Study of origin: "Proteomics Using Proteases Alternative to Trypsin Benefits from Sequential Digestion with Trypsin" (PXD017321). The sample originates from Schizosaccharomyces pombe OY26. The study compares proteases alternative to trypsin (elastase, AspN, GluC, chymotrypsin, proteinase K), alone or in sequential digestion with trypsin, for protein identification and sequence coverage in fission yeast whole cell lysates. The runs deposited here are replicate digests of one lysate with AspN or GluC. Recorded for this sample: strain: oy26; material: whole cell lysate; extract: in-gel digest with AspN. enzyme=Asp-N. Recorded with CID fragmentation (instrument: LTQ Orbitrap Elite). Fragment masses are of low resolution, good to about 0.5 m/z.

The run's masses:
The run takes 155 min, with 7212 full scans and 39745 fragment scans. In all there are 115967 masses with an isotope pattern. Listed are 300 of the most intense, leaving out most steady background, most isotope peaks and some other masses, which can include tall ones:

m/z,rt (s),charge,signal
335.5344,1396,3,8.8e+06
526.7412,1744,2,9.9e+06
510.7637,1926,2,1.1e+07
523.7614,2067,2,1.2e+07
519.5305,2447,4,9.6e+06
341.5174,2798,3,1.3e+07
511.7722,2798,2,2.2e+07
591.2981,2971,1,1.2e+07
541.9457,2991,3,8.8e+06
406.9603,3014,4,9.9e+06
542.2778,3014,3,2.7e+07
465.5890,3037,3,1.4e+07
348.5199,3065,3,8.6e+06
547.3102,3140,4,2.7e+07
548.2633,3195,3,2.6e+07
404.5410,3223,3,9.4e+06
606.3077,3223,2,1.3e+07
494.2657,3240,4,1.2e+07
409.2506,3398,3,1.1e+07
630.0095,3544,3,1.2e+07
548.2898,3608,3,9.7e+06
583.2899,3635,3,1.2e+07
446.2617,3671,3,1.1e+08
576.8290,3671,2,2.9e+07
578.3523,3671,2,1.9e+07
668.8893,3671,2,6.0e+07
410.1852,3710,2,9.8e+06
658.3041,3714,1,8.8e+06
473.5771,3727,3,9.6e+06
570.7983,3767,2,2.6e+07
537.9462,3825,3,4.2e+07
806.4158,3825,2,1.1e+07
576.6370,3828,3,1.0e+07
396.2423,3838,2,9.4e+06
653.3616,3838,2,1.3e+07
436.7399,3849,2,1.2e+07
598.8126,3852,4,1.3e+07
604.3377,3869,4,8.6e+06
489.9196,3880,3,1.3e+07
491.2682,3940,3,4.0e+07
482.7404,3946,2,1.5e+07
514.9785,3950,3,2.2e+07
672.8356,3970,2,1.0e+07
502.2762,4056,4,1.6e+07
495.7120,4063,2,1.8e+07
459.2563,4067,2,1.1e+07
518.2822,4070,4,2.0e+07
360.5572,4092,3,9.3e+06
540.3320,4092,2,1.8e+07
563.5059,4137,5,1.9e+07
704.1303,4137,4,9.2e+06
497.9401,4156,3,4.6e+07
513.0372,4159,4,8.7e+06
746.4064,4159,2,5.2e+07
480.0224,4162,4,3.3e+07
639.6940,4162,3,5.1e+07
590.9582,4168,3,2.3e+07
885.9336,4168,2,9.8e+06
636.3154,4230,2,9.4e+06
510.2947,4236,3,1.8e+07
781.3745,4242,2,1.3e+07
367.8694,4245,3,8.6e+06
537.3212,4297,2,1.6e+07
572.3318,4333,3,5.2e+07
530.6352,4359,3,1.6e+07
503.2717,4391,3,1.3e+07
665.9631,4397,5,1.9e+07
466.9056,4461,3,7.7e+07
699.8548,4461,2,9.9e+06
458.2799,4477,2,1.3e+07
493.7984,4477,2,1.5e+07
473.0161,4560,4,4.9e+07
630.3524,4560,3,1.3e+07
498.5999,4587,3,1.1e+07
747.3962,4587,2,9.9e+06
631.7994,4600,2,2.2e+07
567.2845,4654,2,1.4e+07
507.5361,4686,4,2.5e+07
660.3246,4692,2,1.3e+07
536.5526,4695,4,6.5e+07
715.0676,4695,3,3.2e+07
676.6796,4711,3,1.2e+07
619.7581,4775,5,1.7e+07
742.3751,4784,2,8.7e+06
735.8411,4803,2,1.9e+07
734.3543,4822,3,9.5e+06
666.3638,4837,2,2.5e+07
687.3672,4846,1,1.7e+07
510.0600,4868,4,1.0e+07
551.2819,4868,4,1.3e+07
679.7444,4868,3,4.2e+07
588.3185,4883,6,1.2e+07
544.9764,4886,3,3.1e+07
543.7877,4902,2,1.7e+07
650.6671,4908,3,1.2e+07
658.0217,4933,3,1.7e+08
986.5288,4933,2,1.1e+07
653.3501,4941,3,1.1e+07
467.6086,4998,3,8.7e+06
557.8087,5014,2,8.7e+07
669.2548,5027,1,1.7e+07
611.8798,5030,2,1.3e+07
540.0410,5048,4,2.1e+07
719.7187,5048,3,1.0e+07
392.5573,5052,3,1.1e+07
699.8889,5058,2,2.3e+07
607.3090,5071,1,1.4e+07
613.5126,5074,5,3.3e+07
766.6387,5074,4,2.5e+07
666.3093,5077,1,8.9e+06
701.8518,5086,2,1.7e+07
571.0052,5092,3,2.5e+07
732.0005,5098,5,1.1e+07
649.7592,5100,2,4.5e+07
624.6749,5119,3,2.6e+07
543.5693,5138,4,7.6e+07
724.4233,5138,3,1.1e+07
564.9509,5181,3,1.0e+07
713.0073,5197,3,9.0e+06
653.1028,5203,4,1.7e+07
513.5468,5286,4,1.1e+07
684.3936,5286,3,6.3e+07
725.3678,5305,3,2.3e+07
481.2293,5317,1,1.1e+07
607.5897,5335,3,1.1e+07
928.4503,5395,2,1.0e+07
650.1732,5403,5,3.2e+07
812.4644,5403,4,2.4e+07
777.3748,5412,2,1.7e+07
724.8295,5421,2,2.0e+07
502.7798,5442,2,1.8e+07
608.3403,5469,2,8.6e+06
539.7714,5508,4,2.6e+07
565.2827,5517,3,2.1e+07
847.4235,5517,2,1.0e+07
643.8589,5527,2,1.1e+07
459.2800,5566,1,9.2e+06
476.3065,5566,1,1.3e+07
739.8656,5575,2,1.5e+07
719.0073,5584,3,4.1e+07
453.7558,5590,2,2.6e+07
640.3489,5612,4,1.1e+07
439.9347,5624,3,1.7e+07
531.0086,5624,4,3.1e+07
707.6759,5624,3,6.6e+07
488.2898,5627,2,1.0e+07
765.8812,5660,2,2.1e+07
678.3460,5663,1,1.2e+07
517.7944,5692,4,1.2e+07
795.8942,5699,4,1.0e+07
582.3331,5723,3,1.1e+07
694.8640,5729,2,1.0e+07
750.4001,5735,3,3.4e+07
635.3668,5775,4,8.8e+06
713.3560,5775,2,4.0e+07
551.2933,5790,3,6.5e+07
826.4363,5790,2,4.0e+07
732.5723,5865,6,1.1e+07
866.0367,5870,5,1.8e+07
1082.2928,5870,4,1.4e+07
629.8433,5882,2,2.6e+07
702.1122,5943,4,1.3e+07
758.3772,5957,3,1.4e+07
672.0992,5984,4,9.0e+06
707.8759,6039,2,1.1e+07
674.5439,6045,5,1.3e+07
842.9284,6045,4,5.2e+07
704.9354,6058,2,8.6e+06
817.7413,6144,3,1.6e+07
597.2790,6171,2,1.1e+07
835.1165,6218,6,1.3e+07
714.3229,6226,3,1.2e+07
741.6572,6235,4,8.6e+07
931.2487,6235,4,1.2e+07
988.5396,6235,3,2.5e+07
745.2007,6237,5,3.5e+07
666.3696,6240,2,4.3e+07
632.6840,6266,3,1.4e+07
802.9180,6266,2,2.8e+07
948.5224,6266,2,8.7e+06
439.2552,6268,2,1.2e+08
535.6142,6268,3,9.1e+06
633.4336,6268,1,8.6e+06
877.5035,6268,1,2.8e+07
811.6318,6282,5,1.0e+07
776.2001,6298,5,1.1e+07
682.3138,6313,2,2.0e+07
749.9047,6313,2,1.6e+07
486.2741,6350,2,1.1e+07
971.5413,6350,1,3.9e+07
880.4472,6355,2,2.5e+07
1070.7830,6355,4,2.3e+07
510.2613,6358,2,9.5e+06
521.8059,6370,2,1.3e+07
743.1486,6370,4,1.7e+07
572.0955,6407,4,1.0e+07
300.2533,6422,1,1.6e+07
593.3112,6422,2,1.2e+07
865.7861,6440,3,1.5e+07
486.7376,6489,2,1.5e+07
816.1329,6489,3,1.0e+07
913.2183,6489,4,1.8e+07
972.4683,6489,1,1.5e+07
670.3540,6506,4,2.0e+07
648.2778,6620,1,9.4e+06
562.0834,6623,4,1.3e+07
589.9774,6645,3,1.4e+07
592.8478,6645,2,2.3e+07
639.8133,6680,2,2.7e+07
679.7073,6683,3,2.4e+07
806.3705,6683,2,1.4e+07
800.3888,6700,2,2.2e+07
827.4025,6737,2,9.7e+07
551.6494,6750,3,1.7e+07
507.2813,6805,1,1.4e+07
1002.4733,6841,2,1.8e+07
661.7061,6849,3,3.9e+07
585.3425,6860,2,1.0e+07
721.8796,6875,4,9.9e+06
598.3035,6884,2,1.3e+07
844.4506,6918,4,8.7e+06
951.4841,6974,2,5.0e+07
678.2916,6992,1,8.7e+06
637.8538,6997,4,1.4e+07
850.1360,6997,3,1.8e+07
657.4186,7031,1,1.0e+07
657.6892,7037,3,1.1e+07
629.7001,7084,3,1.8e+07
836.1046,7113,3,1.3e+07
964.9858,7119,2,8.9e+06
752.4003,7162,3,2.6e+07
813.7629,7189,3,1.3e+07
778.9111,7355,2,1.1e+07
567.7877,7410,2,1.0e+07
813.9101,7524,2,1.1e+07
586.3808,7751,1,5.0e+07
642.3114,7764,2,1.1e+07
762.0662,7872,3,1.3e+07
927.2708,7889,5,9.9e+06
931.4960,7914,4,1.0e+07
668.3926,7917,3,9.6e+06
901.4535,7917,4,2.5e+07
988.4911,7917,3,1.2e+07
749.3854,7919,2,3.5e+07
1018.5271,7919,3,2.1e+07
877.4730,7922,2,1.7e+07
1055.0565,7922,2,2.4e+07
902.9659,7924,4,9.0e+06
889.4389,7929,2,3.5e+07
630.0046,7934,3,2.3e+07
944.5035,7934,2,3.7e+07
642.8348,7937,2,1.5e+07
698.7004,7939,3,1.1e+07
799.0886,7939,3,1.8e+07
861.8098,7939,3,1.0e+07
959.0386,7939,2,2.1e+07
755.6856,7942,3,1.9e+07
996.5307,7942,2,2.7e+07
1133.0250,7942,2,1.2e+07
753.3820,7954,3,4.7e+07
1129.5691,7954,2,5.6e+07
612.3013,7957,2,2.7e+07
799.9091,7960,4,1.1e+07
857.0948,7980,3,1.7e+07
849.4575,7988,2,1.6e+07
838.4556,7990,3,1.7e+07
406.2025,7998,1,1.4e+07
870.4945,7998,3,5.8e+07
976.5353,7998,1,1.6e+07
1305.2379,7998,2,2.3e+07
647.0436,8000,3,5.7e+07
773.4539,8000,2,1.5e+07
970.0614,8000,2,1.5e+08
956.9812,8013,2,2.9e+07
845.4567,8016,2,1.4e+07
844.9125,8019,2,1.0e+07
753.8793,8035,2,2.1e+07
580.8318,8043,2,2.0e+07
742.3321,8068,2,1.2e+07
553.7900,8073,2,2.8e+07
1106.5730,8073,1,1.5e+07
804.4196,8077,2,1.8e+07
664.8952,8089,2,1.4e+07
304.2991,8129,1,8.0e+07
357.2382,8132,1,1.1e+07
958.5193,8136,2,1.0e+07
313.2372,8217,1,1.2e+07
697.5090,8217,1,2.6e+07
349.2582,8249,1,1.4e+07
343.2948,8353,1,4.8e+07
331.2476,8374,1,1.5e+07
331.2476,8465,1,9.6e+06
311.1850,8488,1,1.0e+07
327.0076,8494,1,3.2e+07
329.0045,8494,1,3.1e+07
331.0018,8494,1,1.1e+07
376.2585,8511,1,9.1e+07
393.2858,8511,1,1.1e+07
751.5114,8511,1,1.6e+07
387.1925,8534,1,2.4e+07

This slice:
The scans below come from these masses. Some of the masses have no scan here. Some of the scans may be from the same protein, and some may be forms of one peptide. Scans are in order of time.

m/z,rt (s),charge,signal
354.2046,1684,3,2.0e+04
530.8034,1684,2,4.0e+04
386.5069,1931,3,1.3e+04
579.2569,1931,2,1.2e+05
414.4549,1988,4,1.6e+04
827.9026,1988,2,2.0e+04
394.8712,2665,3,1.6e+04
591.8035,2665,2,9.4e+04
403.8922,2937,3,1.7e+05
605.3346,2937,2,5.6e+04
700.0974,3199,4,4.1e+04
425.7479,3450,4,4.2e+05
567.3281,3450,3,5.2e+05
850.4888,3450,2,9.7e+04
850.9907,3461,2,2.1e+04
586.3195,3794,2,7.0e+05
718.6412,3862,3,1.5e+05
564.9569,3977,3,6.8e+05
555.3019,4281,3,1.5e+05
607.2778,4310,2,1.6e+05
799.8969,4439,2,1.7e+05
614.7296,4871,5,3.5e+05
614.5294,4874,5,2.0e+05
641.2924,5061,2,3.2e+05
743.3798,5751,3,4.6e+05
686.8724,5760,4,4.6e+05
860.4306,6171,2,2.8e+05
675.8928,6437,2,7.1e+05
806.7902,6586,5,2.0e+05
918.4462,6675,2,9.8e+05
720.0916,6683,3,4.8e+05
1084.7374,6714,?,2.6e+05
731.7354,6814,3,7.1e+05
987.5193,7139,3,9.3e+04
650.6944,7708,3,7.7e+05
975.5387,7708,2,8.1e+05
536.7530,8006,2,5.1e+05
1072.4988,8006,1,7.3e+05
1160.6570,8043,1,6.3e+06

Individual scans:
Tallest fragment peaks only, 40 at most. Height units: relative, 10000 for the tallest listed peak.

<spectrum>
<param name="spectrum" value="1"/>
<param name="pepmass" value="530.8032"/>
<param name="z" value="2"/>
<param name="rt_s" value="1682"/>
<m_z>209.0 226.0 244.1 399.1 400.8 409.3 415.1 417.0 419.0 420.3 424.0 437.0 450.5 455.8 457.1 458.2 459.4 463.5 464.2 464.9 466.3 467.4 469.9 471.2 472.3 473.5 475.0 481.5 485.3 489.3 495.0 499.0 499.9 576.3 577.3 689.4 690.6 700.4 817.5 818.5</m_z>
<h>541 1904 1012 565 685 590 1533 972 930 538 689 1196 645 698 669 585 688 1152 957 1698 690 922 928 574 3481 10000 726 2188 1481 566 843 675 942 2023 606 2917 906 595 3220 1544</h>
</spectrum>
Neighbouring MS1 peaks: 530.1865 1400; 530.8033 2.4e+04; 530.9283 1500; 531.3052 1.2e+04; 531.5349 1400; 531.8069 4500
Fragment assignments: {"489.3": "y4", "576.3": "y5 +S", "689.4": "y6 +I", "817.5": "y7 +K", "409.3": "y7^2", "473.5": "y8^2 +K", "244.1": "b2 +DK", "485.3": "b4 +KI", "700.4": "b6 +SK", "472.3": "b8^2 +NE", "471.2": "y4-H2O", "226.0": "b2-H2O", "467.4": "b4-H2O", "577.3": "y5+i", "690.6": "y6+i", "818.5": "y7+i"}
Top candidate: DKKISKNEV (0.99)
From: Mitochondrial import inner membrane translocase subunit tim54 (tim54, O94624)

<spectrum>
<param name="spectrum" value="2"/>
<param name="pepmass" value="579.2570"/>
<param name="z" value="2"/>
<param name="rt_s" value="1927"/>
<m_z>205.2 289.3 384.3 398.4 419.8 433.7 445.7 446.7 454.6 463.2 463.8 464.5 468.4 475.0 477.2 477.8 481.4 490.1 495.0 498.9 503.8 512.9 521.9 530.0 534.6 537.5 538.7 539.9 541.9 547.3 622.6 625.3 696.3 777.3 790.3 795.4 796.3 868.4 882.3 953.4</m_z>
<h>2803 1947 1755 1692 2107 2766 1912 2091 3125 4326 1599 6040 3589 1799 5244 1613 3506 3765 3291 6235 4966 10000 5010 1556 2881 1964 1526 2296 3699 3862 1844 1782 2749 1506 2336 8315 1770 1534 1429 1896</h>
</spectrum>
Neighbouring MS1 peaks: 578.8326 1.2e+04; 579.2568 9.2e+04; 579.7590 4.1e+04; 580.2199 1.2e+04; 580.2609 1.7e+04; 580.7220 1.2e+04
Fragment assignments: {"205.2": "y2 +AD", "790.3": "y8", "464.5": "y9^2 +H", "521.9": "y10^2 +D", "625.3": "b5", "696.3": "b6 +A", "795.4": "b7 +V", "398.4": "b7^2", "882.3": "b8 +S", "953.4": "b9 +A", "477.2": "b9^2", "777.3": "b7-H2O", "512.9": "b10^2 or y10-H2O^2", "796.3": "b7+i"}
Top candidate: DDHKEAVSAAD (0.99)
From: Protein phosphatase 2C homolog 3 (ptc3, Q09173)

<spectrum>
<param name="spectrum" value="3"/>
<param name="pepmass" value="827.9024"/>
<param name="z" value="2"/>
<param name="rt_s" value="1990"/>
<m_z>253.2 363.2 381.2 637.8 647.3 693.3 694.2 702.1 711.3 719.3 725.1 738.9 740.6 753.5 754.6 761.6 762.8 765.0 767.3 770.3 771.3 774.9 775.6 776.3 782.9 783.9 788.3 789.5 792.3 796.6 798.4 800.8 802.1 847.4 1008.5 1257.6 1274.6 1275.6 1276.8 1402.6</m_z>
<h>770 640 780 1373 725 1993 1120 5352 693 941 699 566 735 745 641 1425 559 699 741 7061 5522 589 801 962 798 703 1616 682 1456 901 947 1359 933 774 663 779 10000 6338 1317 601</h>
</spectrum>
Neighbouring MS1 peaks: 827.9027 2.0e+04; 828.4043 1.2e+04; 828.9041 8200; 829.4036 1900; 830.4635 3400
Fragment assignments: {"647.3": "y5", "776.3": "y6 +E", "847.4": "y7 +A", "1274.6": "y11", "637.8": "y11^2", "1402.6": "y12 +K", "702.1": "y12^2", "770.3": "y13^2 +H", "253.2": "b2 +DH", "381.2": "b3 +K", "1008.5": "b9", "738.9": "b13^2", "1257.6": "y11-NH3", "761.6": "y13-H2O^2", "363.2": "b3-H2O", "693.3": "y12-H2O^2 or y12-NH3^2", "1275.6": "y11+i"}
Top candidate: DHKPSNEAEKARIC[Carbamidomethyl] (0.99)
From: Protein phosphatase 2C homolog 3 (ptc3, Q09173)

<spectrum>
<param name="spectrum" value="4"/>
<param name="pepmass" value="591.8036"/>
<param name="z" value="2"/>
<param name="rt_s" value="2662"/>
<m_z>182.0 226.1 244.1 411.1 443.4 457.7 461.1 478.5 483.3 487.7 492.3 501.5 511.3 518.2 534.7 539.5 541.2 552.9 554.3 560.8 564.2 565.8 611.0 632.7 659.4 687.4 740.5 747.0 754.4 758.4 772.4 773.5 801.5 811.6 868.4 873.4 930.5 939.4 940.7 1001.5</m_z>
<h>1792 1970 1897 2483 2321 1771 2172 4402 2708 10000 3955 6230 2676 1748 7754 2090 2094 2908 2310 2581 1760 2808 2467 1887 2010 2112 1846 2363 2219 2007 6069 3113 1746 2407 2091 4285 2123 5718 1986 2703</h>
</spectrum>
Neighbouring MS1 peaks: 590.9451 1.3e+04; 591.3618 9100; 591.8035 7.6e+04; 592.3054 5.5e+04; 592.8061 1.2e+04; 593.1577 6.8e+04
Fragment assignments: {"182.0": "y1 +Y", "411.1": "y4 +TGA", "740.5": "y7 +ESI", "868.4": "y8 +K", "939.4": "y9 +A", "534.7": "y10^2 +K", "244.1": "b2 +DK", "659.4": "b6", "772.4": "b7 +I", "873.4": "b8 +T", "930.5": "b9 +G", "1001.5": "b10 +A", "501.5": "b10^2", "226.1": "b2-H2O", "554.3": "b5-H2O", "754.4": "b7-H2O", "773.5": "b7+i"}
Top candidate: DKAKESITGAY (0.99)
From: Heat shock protein hsp9 (hsp9, P50519)

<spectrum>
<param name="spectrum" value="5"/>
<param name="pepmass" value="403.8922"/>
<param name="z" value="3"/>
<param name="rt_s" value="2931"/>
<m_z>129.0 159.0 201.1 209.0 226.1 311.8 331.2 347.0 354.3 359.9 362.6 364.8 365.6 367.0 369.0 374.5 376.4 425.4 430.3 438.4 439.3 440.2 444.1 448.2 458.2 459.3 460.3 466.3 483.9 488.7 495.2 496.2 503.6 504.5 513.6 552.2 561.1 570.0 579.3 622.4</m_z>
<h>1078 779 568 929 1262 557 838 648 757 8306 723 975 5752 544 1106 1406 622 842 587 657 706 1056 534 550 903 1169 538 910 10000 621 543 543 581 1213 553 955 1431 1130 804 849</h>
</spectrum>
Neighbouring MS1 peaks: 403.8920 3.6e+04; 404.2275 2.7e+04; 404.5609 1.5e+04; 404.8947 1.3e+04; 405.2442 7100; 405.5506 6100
Fragment assignments: {"459.3": "y4", "622.4": "y5 +Y", "311.8": "y5^2", "483.9": "y8^2 +SAW", "365.6": "y9^3 +K", "376.4": "b6^2", "504.5": "b8^2 +KK", "561.1": "b9^2 +I", "374.5": "b9^3", "226.1": "b2-H2O", "331.2": "y3 or b3", "440.2": "y7^2 or b7^2", "159.0": "W immonium"}
Top candidate: DKSAWYKKIA (0.99)
From: Protein phosphatase 2C homolog 3 (ptc3, Q09173)

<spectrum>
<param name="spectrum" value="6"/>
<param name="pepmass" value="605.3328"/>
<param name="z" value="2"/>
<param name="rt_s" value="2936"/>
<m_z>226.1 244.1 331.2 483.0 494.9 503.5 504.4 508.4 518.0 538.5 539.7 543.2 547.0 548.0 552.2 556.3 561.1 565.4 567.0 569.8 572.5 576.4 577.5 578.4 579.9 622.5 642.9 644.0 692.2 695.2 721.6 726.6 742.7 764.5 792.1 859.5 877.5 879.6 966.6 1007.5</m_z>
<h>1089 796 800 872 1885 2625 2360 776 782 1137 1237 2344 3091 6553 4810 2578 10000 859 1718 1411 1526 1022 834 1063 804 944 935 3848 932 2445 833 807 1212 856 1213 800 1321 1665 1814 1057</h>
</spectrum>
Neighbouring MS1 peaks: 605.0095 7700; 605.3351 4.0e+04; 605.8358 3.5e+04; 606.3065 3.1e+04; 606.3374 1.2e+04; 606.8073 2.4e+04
Fragment assignments: {"622.5": "y5", "966.6": "y8 +SAW", "548.0": "y9^2 +K", "244.1": "b2 +DK", "1007.5": "b8", "561.1": "b9^2 +I", "226.1": "b2-H2O", "879.6": "y7 or b7"}
Top candidate: DKSAWYKKIA (0.99)
From: Protein phosphatase 2C homolog 3 (ptc3, Q09173)

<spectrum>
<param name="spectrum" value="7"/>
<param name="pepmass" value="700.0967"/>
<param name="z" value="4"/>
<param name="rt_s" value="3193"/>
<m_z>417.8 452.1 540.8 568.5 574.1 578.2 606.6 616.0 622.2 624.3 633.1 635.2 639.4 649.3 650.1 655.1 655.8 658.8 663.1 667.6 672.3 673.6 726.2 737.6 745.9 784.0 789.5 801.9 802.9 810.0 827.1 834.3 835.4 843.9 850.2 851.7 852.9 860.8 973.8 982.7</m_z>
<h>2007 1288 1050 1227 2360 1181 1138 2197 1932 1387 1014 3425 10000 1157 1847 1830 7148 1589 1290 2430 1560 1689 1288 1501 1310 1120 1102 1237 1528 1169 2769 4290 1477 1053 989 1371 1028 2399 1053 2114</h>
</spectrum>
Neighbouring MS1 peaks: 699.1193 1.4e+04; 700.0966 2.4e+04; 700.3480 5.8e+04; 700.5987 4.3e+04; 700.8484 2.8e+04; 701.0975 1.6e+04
Fragment assignments: {"622.2": "y6", "834.3": "y8 +PD", "417.8": "y8^2", "673.6": "b12^2", "982.7": "b17^2", "655.8": "b17^3", "726.2": "y13^2 or b19^3", "835.4": "y8+i"}
Top candidate: [Acetyl]-SDPARKSFTEQGKEKMTPDSSKSTL (0.90)
From: Heat shock protein hsp9 (hsp9, P50519)

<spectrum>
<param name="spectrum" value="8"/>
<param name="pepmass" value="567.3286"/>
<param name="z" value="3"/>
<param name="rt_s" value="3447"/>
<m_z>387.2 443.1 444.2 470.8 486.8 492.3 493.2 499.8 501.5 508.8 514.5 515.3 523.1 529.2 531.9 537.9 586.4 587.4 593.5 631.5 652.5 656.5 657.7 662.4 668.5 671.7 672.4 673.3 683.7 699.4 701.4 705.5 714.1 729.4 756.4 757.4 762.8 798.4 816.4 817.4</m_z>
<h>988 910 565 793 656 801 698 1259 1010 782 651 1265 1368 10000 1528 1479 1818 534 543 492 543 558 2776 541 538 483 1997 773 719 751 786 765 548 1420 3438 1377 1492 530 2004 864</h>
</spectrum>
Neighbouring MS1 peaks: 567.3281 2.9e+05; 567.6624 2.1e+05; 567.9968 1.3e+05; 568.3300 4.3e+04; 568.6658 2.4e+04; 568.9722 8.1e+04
Fragment assignments: {"387.2": "y4", "515.3": "y5 +K", "586.4": "y6 +A", "699.4": "y7 +I", "756.4": "y8 +G", "443.1": "y9^2 +K", "529.2": "y16^3", "672.4": "b6", "729.4": "b7 +G", "816.4": "b8 +S", "501.5": "b10^2 +KG", "657.7": "b13^2 +IAK", "762.8": "b15^2 +PL", "537.9": "b16^3 +S", "798.4": "b8-H2O", "492.3": "b10-H2O^2", "701.4": "a7", "587.4": "y6+i", "673.3": "b6+i", "757.4": "y8+i", "817.4": "b8+i"}
Top candidate: DSRTVLGSKGIAKPLSA (0.99)
From: Protein phosphatase 2C homolog 3 (ptc3, Q09173)

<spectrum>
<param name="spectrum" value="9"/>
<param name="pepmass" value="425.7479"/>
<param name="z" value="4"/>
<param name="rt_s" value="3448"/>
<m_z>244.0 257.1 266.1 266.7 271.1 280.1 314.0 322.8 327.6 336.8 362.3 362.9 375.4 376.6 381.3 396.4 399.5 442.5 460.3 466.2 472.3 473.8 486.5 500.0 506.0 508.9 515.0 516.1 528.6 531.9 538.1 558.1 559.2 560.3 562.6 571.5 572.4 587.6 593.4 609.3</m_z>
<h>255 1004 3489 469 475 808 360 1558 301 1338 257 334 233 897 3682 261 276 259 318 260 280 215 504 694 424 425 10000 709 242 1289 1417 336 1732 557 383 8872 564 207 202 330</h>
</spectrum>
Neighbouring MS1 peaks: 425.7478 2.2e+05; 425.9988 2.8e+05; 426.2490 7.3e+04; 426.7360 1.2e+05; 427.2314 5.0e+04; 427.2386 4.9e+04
Fragment assignments: {"515.0": "y11^2", "571.5": "y12^2 +L", "381.3": "y12^3", "460.3": "b4", "559.2": "b5 +V", "280.1": "b5^2", "336.8": "b6^2 +L", "560.3": "b5+i"}
Top candidate: DSRTVLGSKGIAKPLSA (0.99)
From: Protein phosphatase 2C homolog 3 (ptc3, Q09173)

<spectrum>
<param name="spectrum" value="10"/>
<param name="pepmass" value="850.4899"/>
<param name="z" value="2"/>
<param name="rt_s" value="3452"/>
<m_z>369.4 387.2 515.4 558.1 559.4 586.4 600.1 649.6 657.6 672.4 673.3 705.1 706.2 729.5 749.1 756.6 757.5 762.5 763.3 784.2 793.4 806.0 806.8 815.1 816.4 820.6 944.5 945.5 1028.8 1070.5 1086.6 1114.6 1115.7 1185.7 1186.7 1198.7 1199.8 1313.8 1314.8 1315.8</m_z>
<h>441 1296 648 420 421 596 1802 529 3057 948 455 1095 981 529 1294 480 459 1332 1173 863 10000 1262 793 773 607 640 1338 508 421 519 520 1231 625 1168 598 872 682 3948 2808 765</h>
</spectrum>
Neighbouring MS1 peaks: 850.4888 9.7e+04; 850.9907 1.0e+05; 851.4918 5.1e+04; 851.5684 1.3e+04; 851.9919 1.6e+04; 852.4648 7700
Same neutral mass as scan 8, in a different charge state and at about the same time. Shared peaks include that scan's b7, b8, b13^2, b15^2, y4, y5, y6 and y8.
Fragment assignments: {"387.2": "y4", "515.4": "y5 +K", "586.4": "y6 +A", "756.6": "y8 +GI", "793.4": "y16^2", "559.4": "b5", "672.4": "b6 +L", "729.5": "b7 +G", "816.4": "b8 +S", "944.5": "b9 +K", "1114.6": "b11 +GI", "1185.7": "b12 +A", "1313.8": "b13 +K", "657.6": "b13^2", "762.5": "b15^2 +PL", "806.0": "b16^2 +S", "784.2": "y16-H2O^2", "1086.6": "a11", "673.3": "b6+i", "945.5": "b9+i", "1115.7": "b11+i", "1186.7": "b12+i", "1314.8": "b13+i"}
Top candidate: DSRTVLGSKGIAKPLSA (0.99)
From: Protein phosphatase 2C homolog 3 (ptc3, Q09173)

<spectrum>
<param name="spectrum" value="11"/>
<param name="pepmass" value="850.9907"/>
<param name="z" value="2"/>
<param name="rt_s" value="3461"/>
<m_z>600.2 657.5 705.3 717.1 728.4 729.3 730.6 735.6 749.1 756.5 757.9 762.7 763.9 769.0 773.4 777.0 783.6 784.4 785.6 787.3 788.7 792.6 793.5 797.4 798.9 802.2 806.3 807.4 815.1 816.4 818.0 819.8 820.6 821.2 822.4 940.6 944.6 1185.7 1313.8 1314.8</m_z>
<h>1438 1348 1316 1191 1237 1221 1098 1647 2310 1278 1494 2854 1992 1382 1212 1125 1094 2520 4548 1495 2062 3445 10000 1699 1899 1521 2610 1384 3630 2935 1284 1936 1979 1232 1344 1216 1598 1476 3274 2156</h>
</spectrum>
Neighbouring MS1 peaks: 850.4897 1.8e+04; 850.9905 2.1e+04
Fragment assignments: {"756.5": "y8", "816.4": "b8", "944.6": "b9 +K", "1185.7": "b12 +GIA", "1313.8": "b13 +K", "1314.8": "b13+i"}
Top candidate: DSRTVLGSKGIAKPLSA as its M+1 isotope (0.99)
From: Protein phosphatase 2C homolog 3 (ptc3, Q09173)

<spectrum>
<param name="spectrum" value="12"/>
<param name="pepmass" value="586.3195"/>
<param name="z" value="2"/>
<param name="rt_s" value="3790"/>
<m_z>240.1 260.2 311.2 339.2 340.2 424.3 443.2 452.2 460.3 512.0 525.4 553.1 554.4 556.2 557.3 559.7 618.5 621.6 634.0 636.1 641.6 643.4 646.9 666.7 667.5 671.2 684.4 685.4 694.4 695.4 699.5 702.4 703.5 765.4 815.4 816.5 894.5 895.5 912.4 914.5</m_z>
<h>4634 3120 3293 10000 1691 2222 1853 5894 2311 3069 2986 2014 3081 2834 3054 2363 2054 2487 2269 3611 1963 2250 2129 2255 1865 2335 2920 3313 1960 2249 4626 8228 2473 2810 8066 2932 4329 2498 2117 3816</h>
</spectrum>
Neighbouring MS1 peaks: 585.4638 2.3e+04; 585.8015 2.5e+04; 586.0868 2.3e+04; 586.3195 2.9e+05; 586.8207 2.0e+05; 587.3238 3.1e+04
Fragment assignments: no ion series assigned
Top candidate: no confident match

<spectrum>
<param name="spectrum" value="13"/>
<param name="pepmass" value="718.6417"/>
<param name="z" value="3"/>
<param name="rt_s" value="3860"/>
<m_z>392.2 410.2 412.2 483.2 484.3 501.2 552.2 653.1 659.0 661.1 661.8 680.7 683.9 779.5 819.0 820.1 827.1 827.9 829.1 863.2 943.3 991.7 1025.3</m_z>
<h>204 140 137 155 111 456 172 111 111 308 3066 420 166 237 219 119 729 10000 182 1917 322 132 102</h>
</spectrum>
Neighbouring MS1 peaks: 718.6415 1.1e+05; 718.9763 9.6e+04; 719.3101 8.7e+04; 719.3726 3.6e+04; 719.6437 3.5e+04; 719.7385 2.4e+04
Fragment assignments: {"827.9": "y15^2", "863.2": "y16^2 +A", "943.3": "y17^2 +C[Carbamidomethyl]", "661.8": "y18^3 +P", "680.7": "y19^3 +G", "501.2": "b5"}
Top candidate: DGPC[Carbamidomethyl]APPEYAENHGPGWRSG (0.90)
From: Protein phosphatase 2C homolog 3 (ptc3, Q09173)

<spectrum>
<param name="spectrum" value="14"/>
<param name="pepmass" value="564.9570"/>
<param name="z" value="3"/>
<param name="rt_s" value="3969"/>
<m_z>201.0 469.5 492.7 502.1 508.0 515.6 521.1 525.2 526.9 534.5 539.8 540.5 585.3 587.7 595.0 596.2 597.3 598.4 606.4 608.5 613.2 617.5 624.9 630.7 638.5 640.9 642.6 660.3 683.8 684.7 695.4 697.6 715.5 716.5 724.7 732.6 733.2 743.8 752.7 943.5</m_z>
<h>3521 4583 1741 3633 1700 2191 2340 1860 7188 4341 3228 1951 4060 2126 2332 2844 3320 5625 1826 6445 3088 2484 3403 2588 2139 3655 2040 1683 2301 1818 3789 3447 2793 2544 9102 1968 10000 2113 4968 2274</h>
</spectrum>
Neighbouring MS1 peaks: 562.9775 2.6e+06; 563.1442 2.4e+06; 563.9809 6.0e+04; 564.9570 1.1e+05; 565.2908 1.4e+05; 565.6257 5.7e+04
Fragment assignments: {"613.2": "y6", "697.6": "y12^2", "733.2": "y13^2 +A", "526.9": "y14^3 +I", "943.5": "b8", "683.8": "b12^2", "752.7": "b13^2 +H", "502.1": "b13^3", "525.2": "y5-NH3", "596.2": "y6-NH3", "201.0": "a2"}
Top candidate: DIAFRILNHATNHNG (0.99)
From: 2-methoxy-6-polyprenyl-1,4-benzoquinol methylase, mitochondrial (coq5, P87230)

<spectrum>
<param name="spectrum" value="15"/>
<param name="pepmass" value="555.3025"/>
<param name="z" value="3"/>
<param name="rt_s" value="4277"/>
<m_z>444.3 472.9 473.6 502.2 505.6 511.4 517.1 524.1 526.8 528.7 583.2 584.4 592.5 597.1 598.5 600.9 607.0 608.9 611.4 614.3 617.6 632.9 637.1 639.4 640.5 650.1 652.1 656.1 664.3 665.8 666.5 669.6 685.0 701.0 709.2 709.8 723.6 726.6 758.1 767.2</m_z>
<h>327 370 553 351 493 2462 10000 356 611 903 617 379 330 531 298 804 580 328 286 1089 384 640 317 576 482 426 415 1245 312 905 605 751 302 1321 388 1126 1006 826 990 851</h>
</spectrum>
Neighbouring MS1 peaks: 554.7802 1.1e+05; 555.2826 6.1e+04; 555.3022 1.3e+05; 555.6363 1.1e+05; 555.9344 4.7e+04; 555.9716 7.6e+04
Fragment assignments: {"726.6": "y12^2", "517.1": "y13^3 +P", "723.6": "b12^2", "767.2": "b13^2 +S", "758.1": "b13-H2O^2"}
Top candidate: DPNTRKFSRVPFSL (0.99)
From: Probable 6-phosphofructo-2-kinase PB17E12.14c (SPAPB17E12.14c, Q8TFH0)

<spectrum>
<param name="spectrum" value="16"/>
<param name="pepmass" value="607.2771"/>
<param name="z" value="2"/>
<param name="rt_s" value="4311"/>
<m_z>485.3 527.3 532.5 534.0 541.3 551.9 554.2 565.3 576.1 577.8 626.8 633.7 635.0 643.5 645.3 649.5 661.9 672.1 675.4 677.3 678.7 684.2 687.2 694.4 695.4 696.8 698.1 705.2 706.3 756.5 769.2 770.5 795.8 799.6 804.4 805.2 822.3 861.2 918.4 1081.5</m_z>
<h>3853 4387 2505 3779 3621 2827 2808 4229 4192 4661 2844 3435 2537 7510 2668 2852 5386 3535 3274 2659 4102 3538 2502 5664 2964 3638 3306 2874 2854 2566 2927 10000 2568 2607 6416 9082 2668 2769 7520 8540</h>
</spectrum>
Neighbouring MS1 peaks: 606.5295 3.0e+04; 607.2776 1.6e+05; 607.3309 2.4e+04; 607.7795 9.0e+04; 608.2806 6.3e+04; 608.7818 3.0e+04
Fragment assignments: {"565.3": "y4", "694.4": "y5 +E", "822.3": "y6 +Q", "485.3": "y7^2 +F", "918.4": "b7", "1081.5": "b8 +Y", "677.3": "y5-NH3", "695.4": "y5+i"}
Top candidate: DEFQERLYN (0.99)
From: Probable 6-phosphofructo-2-kinase PB17E12.14c (SPAPB17E12.14c, Q8TFH0)

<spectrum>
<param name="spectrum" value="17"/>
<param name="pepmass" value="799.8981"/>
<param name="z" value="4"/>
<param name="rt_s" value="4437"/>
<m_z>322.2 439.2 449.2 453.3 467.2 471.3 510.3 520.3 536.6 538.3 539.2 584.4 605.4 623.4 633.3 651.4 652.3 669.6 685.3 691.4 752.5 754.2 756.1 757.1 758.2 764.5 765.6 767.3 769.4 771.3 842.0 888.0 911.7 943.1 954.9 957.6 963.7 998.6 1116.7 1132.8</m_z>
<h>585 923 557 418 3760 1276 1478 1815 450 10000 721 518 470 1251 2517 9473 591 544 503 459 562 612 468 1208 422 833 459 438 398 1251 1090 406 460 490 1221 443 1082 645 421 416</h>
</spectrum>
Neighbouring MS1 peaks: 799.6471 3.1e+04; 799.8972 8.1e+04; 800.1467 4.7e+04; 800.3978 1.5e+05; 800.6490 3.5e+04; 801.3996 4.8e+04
Fragment assignments: {"691.4": "y6", "467.2": "y8^2 +KN", "943.1": "y17^2", "842.0": "b16^2", "954.9": "b18^2 +PQ"}
Top candidate: DGHGGDKVAKWC[Carbamidomethyl]GSNLPQILEKNPDFQKG as its M+1 isotope (0.90)
From: Protein phosphatase 2C homolog 3 (ptc3, Q09173)

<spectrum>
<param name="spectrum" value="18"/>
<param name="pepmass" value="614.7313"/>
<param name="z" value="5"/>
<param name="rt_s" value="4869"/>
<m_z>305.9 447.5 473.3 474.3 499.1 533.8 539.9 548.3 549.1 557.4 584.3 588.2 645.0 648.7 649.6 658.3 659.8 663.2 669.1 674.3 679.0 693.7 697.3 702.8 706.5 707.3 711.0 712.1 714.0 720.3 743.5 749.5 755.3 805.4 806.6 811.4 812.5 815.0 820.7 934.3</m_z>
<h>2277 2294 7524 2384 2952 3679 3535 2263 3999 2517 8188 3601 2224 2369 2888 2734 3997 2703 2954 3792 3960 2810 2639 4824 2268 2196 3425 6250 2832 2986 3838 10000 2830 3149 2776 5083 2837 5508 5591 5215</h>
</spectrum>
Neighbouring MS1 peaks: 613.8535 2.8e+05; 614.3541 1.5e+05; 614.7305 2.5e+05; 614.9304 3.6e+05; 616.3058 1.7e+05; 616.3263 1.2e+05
Fragment assignments: {"473.3": "y4", "305.9": "y5^2 +H", "447.5": "y8^2 +SPV", "658.3": "y12^2", "557.4": "y15^3 +RVV", "934.3": "b15^2", "702.8": "b17^3 +HT", "755.3": "b19^3 +AS", "820.7": "b21^3 +PV", "474.3": "y4+i"}
Top candidate: DIERVFEEFHPRVVIHTASPVHNLAR as its M+1 isotope (0.90)
From: Sterol-4-alpha-carboxylate 3-dehydrogenase erg26, decarboxylating (erg26, O43050)

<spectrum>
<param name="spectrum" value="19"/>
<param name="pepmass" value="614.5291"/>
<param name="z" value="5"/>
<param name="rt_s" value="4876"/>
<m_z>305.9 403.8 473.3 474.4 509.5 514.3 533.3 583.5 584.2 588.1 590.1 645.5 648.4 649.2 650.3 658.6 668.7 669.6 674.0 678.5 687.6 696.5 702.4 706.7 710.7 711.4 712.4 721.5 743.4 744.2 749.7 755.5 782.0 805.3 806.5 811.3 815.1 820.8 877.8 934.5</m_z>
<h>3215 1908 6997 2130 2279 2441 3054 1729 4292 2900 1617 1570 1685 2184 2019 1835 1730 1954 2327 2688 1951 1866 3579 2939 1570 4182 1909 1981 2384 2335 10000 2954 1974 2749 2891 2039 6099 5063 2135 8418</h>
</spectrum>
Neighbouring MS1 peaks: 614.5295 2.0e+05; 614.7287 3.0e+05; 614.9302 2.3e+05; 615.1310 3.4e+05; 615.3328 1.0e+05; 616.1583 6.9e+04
Fragment assignments: {"473.3": "y4", "305.9": "y5^2 +H", "806.5": "y7 +PV", "403.8": "y7^2", "533.3": "y10^2 +TAS", "658.6": "y12^2 +IH", "514.3": "b4", "583.5": "b9^2", "877.8": "b14^2", "702.4": "b17^3 +IHT", "820.8": "b21^3", "743.4": "b6-NH3", "474.4": "y4+i"}
Top candidate: DIERVFEEFHPRVVIHTASPVHNLAR (0.90)
From: Sterol-4-alpha-carboxylate 3-dehydrogenase erg26, decarboxylating (erg26, O43050)

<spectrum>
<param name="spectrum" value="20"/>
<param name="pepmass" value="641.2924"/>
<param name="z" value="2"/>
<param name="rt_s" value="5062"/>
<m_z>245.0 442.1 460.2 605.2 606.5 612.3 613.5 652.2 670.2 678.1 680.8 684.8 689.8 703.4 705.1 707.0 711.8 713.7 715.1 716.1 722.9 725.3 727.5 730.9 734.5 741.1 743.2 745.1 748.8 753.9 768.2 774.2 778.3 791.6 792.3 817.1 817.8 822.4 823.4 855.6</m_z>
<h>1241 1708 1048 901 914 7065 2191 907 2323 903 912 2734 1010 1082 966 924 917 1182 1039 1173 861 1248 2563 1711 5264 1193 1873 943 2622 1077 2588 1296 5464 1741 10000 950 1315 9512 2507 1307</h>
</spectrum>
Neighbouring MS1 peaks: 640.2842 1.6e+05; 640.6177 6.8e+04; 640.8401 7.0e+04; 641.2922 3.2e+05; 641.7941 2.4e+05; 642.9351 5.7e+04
Fragment assignments: {"612.3": "y5", "725.3": "y6 +I", "822.4": "y7 +P", "245.0": "b2 +DE", "460.2": "b4 +SQ", "670.2": "b6 +PI", "442.1": "b4-H2O", "652.2": "b6-H2O", "823.4": "y7+i"}
Top candidate: DESQPIPEVHM (0.90)
From: Sterol-4-alpha-carboxylate 3-dehydrogenase erg26, decarboxylating (erg26, O43050)

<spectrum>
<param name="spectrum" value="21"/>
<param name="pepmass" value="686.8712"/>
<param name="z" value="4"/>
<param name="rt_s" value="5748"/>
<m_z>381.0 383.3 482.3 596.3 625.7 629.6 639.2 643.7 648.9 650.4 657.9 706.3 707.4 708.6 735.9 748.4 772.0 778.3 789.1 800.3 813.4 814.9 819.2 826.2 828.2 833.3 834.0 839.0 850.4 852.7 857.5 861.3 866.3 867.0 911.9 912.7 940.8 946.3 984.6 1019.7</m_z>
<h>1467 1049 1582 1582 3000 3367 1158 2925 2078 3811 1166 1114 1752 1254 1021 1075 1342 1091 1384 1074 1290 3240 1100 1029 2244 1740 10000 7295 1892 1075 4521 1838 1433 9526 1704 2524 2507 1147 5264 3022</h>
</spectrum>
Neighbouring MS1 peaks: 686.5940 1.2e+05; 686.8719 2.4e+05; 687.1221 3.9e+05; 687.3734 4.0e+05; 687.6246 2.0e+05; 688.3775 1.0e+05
Fragment assignments: {"911.9": "y15^2", "940.8": "y16^2 +G", "383.3": "b3 +[Acetyl]-ALR", "482.3": "b4 +V", "707.4": "b6 +PK", "778.3": "b7 +A", "772.0": "b20^3", "814.9": "b21^3 +Q", "1019.7": "y18^2 or b10"}
Top candidate: [Acetyl]-ALRVPKASGPQLFREGYRIMQGVE (0.90)
From: Probable T-complex protein 1 subunit theta (cct8, P78921)

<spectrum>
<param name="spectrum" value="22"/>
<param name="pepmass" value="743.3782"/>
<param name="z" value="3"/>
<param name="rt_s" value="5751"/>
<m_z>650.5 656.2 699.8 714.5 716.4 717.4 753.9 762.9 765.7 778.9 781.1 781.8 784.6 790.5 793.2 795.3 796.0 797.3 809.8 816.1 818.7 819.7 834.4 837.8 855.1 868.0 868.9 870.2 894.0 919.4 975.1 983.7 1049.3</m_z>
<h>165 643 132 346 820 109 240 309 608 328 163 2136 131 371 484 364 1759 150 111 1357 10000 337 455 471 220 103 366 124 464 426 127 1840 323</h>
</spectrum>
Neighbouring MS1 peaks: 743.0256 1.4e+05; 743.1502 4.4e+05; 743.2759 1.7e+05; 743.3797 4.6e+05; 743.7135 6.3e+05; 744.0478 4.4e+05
Fragment assignments: no ion series assigned
Top candidate: unknown

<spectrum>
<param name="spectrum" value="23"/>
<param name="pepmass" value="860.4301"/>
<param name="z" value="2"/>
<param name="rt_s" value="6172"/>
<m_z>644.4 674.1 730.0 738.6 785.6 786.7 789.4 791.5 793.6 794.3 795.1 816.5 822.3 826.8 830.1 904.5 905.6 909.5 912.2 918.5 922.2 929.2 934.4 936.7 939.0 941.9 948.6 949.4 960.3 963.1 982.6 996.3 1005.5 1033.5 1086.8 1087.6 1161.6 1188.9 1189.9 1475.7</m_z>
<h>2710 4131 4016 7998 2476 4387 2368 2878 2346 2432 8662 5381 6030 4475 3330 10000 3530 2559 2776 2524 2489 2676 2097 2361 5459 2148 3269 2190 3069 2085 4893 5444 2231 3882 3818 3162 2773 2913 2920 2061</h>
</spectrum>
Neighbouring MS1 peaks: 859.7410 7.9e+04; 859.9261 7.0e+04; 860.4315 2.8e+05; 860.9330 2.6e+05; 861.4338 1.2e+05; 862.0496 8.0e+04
Fragment assignments: {"816.5": "y7", "644.4": "b6", "791.5": "b7 +F", "904.5": "b8 +I", "1033.5": "b9 +E", "1161.6": "b10 +Q", "674.1": "b12^2 +NA", "1475.7": "b13 +E", "738.6": "b13^2", "795.1": "b14^2 +I", "905.6": "b8+i"}
Top candidate: DSGRVEFIEQNAEIL (0.99)
From: 2-methoxy-6-polyprenyl-1,4-benzoquinol methylase, mitochondrial (coq5, P87230)

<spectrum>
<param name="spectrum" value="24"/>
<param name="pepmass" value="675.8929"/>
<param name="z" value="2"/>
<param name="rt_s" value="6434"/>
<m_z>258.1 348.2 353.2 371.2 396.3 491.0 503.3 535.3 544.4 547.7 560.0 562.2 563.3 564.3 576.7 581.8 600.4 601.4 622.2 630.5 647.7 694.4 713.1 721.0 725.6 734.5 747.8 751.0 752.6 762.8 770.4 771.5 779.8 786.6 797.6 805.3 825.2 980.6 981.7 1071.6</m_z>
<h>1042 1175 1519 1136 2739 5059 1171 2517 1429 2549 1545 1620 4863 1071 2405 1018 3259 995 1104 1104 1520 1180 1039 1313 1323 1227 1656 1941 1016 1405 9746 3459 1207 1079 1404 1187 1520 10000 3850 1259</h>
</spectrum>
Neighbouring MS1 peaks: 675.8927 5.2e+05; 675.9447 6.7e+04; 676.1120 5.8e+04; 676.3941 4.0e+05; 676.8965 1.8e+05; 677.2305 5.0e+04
Fragment assignments: {"503.3": "y4", "600.4": "y5 +P", "770.4": "y7 +LG", "980.6": "y9 +PI", "491.0": "y9^2", "258.1": "b2 +EQ", "371.2": "b3 +L", "694.4": "b6 +PIL", "353.2": "b3-H2O", "563.3": "b5-H2O", "734.5": "b7-NH3", "1071.6": "b10-H2O", "601.4": "y5+i", "771.5": "y7+i", "981.7": "y9+i"}
Top candidate: EQLPILGPKIGW (0.99)
From: Tryptophan synthase (trp2, O13831)

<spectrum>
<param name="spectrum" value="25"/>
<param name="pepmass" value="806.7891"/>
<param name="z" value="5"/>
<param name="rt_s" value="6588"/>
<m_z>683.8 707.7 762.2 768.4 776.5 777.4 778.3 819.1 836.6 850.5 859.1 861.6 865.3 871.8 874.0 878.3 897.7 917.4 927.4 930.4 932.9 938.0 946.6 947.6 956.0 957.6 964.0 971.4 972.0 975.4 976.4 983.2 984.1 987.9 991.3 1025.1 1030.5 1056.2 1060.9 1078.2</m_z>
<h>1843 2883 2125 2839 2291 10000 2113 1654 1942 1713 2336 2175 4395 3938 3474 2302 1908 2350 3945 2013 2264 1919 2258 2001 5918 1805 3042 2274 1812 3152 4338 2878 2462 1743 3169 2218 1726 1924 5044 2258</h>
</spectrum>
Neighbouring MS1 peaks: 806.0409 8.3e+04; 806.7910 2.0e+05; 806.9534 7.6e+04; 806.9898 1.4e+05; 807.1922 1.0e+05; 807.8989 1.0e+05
Fragment assignments: no ion series assigned
Top candidate: not identified

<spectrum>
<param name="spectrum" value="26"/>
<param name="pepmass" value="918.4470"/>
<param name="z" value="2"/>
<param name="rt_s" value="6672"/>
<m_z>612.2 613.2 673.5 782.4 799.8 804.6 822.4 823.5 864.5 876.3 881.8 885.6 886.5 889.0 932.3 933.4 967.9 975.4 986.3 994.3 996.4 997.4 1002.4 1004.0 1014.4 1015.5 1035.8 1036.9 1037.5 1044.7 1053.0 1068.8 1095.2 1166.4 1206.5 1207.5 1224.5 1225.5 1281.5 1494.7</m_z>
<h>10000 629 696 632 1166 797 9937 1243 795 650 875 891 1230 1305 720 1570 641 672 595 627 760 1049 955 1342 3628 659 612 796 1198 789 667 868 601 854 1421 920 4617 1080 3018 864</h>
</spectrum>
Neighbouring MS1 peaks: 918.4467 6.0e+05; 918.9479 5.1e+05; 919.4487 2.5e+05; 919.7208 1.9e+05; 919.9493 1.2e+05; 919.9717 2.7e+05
Compared with scan 20, this peptide measures about 554.31 Da heavier. The peaks in common include scan 20's y5 and y7. Moved by the same mass: scan 20's b4 to 1014.4 (b9 here), b6 to 1224.5 (b11 here).
Fragment assignments: {"612.2": "y5", "822.4": "y7 +PI", "1037.5": "y9 +SQ", "1166.4": "y10 +E", "1281.5": "y11 +D", "1494.7": "y13 +NV", "886.5": "b8", "1014.4": "b9 +Q", "1224.5": "b11 +PI", "932.3": "y8-H2O", "933.4": "y8-NH3", "782.4": "b7-NH3", "996.4": "b9-H2O", "997.4": "b9-NH3", "1206.5": "b11-H2O", "613.2": "y5+i", "823.5": "y7+i", "1015.5": "b9+i", "1207.5": "b11-H2O+i", "1225.5": "b11+i"}
Top candidate: DLINVDESQPIPEVHM (0.99)
From: Sterol-4-alpha-carboxylate 3-dehydrogenase erg26, decarboxylating (erg26, O43050)

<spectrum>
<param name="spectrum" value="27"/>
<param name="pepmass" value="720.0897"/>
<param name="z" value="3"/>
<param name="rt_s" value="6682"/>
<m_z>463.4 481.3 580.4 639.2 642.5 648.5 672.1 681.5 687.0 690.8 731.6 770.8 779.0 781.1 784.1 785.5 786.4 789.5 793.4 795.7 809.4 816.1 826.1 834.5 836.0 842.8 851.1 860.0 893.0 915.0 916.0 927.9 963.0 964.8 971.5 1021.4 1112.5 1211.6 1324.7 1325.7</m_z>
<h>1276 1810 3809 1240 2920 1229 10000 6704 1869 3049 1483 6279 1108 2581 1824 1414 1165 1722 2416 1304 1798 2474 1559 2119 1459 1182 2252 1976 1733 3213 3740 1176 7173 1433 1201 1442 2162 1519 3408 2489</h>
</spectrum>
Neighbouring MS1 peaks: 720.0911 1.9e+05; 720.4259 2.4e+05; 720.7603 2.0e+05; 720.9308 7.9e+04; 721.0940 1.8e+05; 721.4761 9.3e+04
Fragment assignments: {"834.5": "y8", "1112.5": "b10", "1211.6": "b11 +V", "1324.7": "b12 +I", "731.6": "b13^2 +H", "851.1": "b16^2 +PAA", "915.0": "b17^2 +K", "971.5": "b18^2 +L", "1021.4": "b19^2 +V", "681.5": "b19^3", "770.8": "b14-H2O^2", "963.0": "b18-H2O^2 or b18-NH3^2", "1325.7": "b12+i"}
Top candidate: DAATIIRELEVIHPAAKLVV (0.90)
From: Probable T-complex protein 1 subunit theta (cct8, P78921)

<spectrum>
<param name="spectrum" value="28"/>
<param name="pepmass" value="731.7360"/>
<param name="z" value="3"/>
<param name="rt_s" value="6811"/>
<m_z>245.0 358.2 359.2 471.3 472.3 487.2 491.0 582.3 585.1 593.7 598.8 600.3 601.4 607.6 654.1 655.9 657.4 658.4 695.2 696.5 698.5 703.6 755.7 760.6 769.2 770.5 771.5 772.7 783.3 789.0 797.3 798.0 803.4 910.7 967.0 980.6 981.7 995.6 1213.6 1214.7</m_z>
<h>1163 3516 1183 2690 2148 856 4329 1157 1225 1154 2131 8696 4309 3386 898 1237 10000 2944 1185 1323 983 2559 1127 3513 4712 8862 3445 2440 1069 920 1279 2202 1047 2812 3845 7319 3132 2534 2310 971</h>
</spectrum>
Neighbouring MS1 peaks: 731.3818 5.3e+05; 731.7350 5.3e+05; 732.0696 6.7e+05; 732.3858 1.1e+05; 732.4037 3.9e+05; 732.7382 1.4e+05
Relative to scan 24, this peptide measures about 842.41 Da heavier. Shared peaks include that scan's y5, y7, y9 and y9^2. Moved by the same mass: that scan's b3 to 1213.6 (b11 here).
Fragment assignments: {"600.3": "y5", "657.4": "y6 +G", "770.5": "y7 +L", "980.6": "y9 +PI", "491.0": "y9^2", "1213.6": "b11", "607.6": "b11^2", "655.9": "b12^2 +P", "769.2": "b14^2 +IL", "797.3": "b15^2 +G", "967.0": "b18^2 +PKI", "582.3": "y5-H2O", "703.6": "b13-H2O^2", "601.4": "y5+i", "658.4": "y6+i", "771.5": "y7+i", "981.7": "y9+i", "1214.7": "b11+i"}
Top candidate: DKDVQSVAEQLPILGPKIGW (0.99)
From: Tryptophan synthase (trp2, O13831)

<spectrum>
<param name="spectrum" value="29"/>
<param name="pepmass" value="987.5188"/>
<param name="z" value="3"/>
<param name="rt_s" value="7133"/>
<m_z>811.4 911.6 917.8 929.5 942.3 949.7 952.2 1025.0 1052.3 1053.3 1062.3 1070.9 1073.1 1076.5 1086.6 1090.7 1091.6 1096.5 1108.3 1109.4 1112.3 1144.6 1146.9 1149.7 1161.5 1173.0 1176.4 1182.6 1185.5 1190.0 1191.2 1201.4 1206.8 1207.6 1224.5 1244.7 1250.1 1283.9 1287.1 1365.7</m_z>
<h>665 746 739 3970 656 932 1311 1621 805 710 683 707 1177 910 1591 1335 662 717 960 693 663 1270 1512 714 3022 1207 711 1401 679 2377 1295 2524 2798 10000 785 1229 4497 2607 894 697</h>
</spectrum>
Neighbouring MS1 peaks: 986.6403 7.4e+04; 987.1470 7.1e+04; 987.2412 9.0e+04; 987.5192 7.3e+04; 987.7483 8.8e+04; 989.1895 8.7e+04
Fragment assignments: no ion series assigned
Top candidate: unassigned

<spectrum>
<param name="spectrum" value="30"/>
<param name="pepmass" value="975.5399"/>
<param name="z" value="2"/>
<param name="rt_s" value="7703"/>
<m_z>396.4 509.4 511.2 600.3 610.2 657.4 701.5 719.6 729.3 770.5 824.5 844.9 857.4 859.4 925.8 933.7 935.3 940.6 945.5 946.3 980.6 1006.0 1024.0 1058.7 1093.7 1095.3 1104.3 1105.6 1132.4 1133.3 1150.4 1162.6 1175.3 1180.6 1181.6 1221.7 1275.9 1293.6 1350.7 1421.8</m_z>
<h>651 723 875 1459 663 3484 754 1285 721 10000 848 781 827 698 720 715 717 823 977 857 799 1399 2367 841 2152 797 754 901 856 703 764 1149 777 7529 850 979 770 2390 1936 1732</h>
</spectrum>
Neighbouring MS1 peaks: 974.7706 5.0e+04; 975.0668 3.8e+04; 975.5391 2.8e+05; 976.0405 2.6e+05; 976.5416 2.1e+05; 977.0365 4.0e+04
Against scan 28, this peptide measures about 243.12 Da lighter. Recurring here: scan 28's y6, y7 and y9.
Fragment assignments: {"657.4": "y6", "770.5": "y7 +L", "980.6": "y9 +PI", "1093.7": "y10 +L", "1221.7": "y11 +Q", "1421.8": "y13 +AE", "729.3": "b7", "857.4": "b8 +Q", "1180.6": "b11 +LPI", "1293.6": "b12 +L", "859.4": "y16-H2O^2", "511.2": "b5-H2O", "1162.6": "b11-H2O", "600.3": "b6 or y5", "1350.7": "b13 or y12", "1181.6": "b11+i"}
Top candidate: DVQSVAEQLPILGPKIGW (0.98)
From: Tryptophan synthase (trp2, O13831)

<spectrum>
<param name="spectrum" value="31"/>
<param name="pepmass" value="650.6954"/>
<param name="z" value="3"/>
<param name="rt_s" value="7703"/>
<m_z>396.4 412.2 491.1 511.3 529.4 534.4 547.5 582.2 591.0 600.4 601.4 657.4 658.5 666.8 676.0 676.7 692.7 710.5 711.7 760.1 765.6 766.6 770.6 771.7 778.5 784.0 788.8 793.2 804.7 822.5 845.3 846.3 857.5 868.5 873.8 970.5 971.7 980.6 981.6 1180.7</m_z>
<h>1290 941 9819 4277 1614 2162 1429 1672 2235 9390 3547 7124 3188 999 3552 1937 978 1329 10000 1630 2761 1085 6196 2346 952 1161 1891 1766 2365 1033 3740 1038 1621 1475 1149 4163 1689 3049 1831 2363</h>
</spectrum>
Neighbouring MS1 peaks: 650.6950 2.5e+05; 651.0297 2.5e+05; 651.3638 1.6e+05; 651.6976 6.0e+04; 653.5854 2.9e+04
The same neutral mass as scan 30, in a different charge state and at about the same time. Recurring here: that scan's b8, b11, y6, y7 and y9.
Fragment assignments: {"657.4": "y6", "770.6": "y7 +L", "980.6": "y9 +PI", "491.1": "y9^2", "547.5": "y10^2 +L", "711.7": "y13^2 +AEQ", "804.7": "y15^2 +SV", "868.5": "y16^2 +Q", "529.4": "b5", "857.5": "b8 +AEQ", "970.5": "b9 +L", "534.4": "b10^2 +P", "1180.7": "b11 +I", "591.0": "b11^2", "788.8": "b15^2", "845.3": "b16^2 +I", "873.8": "b17^2 +G", "412.2": "b4-H2O", "511.3": "b5-H2O", "600.4": "y5 or b6", "676.0": "y12^2 or b13^2", "658.5": "y6+i", "771.7": "y7+i", "971.7": "b9+i", "981.6": "y9+i"}
Top candidate: DVQSVAEQLPILGPKIGW (0.99)
From: Tryptophan synthase (trp2, O13831)

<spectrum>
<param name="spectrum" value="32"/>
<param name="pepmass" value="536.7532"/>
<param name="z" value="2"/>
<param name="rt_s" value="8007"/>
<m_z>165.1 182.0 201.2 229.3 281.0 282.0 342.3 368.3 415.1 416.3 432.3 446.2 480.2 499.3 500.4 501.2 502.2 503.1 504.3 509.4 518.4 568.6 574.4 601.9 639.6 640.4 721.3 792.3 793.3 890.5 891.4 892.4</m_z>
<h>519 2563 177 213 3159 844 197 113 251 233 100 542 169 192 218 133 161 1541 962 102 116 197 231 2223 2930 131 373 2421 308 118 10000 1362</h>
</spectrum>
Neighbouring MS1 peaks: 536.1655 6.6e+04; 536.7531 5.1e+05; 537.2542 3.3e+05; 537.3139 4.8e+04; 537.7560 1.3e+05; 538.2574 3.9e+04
Fragment assignments: {"182.0": "y1 +Y", "281.0": "y2 +V", "574.4": "b5", "721.3": "b6 +F", "792.3": "b7 +A", "891.4": "b8 +V", "165.1": "y1-NH3", "793.3": "b7+i", "892.4": "b8+i"}
Top candidate: DPVDFFAVY (0.99)
From: Protein phosphatase 2C homolog 3 (ptc3, Q09173)

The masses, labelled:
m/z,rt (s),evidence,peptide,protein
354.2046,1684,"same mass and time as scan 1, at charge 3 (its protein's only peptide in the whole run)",DKKISKNEV,tim54 (rests on one peptide)
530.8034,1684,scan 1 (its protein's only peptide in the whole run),DKKISKNEV,tim54 (rests on one peptide)
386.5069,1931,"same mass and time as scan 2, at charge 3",DDHKEAVSAAD,ptc3
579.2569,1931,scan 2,DDHKEAVSAAD,ptc3
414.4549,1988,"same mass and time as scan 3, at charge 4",DHKPSNEAEKARIC[Carbamidomethyl],ptc3
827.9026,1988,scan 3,DHKPSNEAEKARIC[Carbamidomethyl],ptc3
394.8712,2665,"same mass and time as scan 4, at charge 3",DKAKESITGAY,hsp9
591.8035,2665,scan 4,DKAKESITGAY,hsp9
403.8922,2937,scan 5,DKSAWYKKIA,ptc3
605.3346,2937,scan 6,DKSAWYKKIA,ptc3
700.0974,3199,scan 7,[Acetyl]-SDPARKSFTEQGKEKMTPDSSKSTL,hsp9
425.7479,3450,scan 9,DSRTVLGSKGIAKPLSA,ptc3
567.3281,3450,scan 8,DSRTVLGSKGIAKPLSA,ptc3
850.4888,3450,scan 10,DSRTVLGSKGIAKPLSA,ptc3
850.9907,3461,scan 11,DSRTVLGSKGIAKPLSA as its M+1 isotope,ptc3
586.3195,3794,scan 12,unknown,-
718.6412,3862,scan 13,DGPC[Carbamidomethyl]APPEYAENHGPGWRSG,ptc3
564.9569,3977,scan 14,DIAFRILNHATNHNG,coq5
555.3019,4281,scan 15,DPNTRKFSRVPFSL,SPAPB17E12.14c
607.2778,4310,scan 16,DEFQERLYN,SPAPB17E12.14c
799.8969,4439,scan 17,DGHGGDKVAKWC[Carbamidomethyl]GSNLPQILEKNPDFQKG as its M+1 isotope,ptc3
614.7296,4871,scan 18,DIERVFEEFHPRVVIHTASPVHNLAR as its M+1 isotope,erg26
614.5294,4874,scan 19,DIERVFEEFHPRVVIHTASPVHNLAR,erg26
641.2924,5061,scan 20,DESQPIPEVHM,erg26
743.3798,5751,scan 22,unknown,-
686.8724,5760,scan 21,[Acetyl]-ALRVPKASGPQLFREGYRIMQGVE,cct8
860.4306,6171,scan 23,DSGRVEFIEQNAEIL,coq5
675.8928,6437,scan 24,EQLPILGPKIGW,trp2
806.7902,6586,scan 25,unknown,-
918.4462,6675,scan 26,DLINVDESQPIPEVHM,erg26
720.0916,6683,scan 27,DAATIIRELEVIHPAAKLVV,cct8
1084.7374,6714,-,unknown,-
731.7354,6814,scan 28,DKDVQSVAEQLPILGPKIGW,trp2
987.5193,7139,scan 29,unknown,-
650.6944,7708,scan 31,DVQSVAEQLPILGPKIGW,trp2
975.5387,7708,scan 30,DVQSVAEQLPILGPKIGW,trp2
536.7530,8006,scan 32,DPVDFFAVY,ptc3
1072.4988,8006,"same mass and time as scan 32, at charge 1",DPVDFFAVY,ptc3
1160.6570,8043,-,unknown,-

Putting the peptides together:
- Scans 2, 3, 5, 6, 8, 9, 10, 11, 13, 17 and 32: 7 peptides of Protein phosphatase 2C homolog 3 (ptc3, Q09173). These scans cover residues 53-90, 139-169, 293-302, 309-328 and 404-414 of its 414 residues.
- Scans 4 and 7: 2 peptides of Heat shock protein hsp9 (hsp9, P50519). These scans cover residues 2-37 of its 68 residues.
- Scans 14 and 23: 2 peptides of 2-methoxy-6-polyprenyl-1,4-benzoquinol methylase, mitochondrial (coq5, P87230). These scans cover residues 119-133 and 163-177 of its 305 residues.
- Scans 15 and 16: 2 peptides of Probable 6-phosphofructo-2-kinase PB17E12.14c (SPAPB17E12.14c, Q8TFH0). These scans cover residues 447-455 and 655-668 of its 668 residues.
- Scans 18, 19, 20 and 26: 3 peptides of Sterol-4-alpha-carboxylate 3-dehydrogenase erg26, decarboxylating (erg26, O43050). These scans cover residues 61-86 and 126-141 of its 340 residues.
- Scans 21 and 27: 2 peptides of Probable T-complex protein 1 subunit theta (cct8, P78921). These scans cover residues 2-25 and 67-86 of its 546 residues.
- Scans 24, 28, 30 and 31: 3 peptides of Tryptophan synthase (trp2, O13831). These scans cover residues 674-693 of its 697 residues.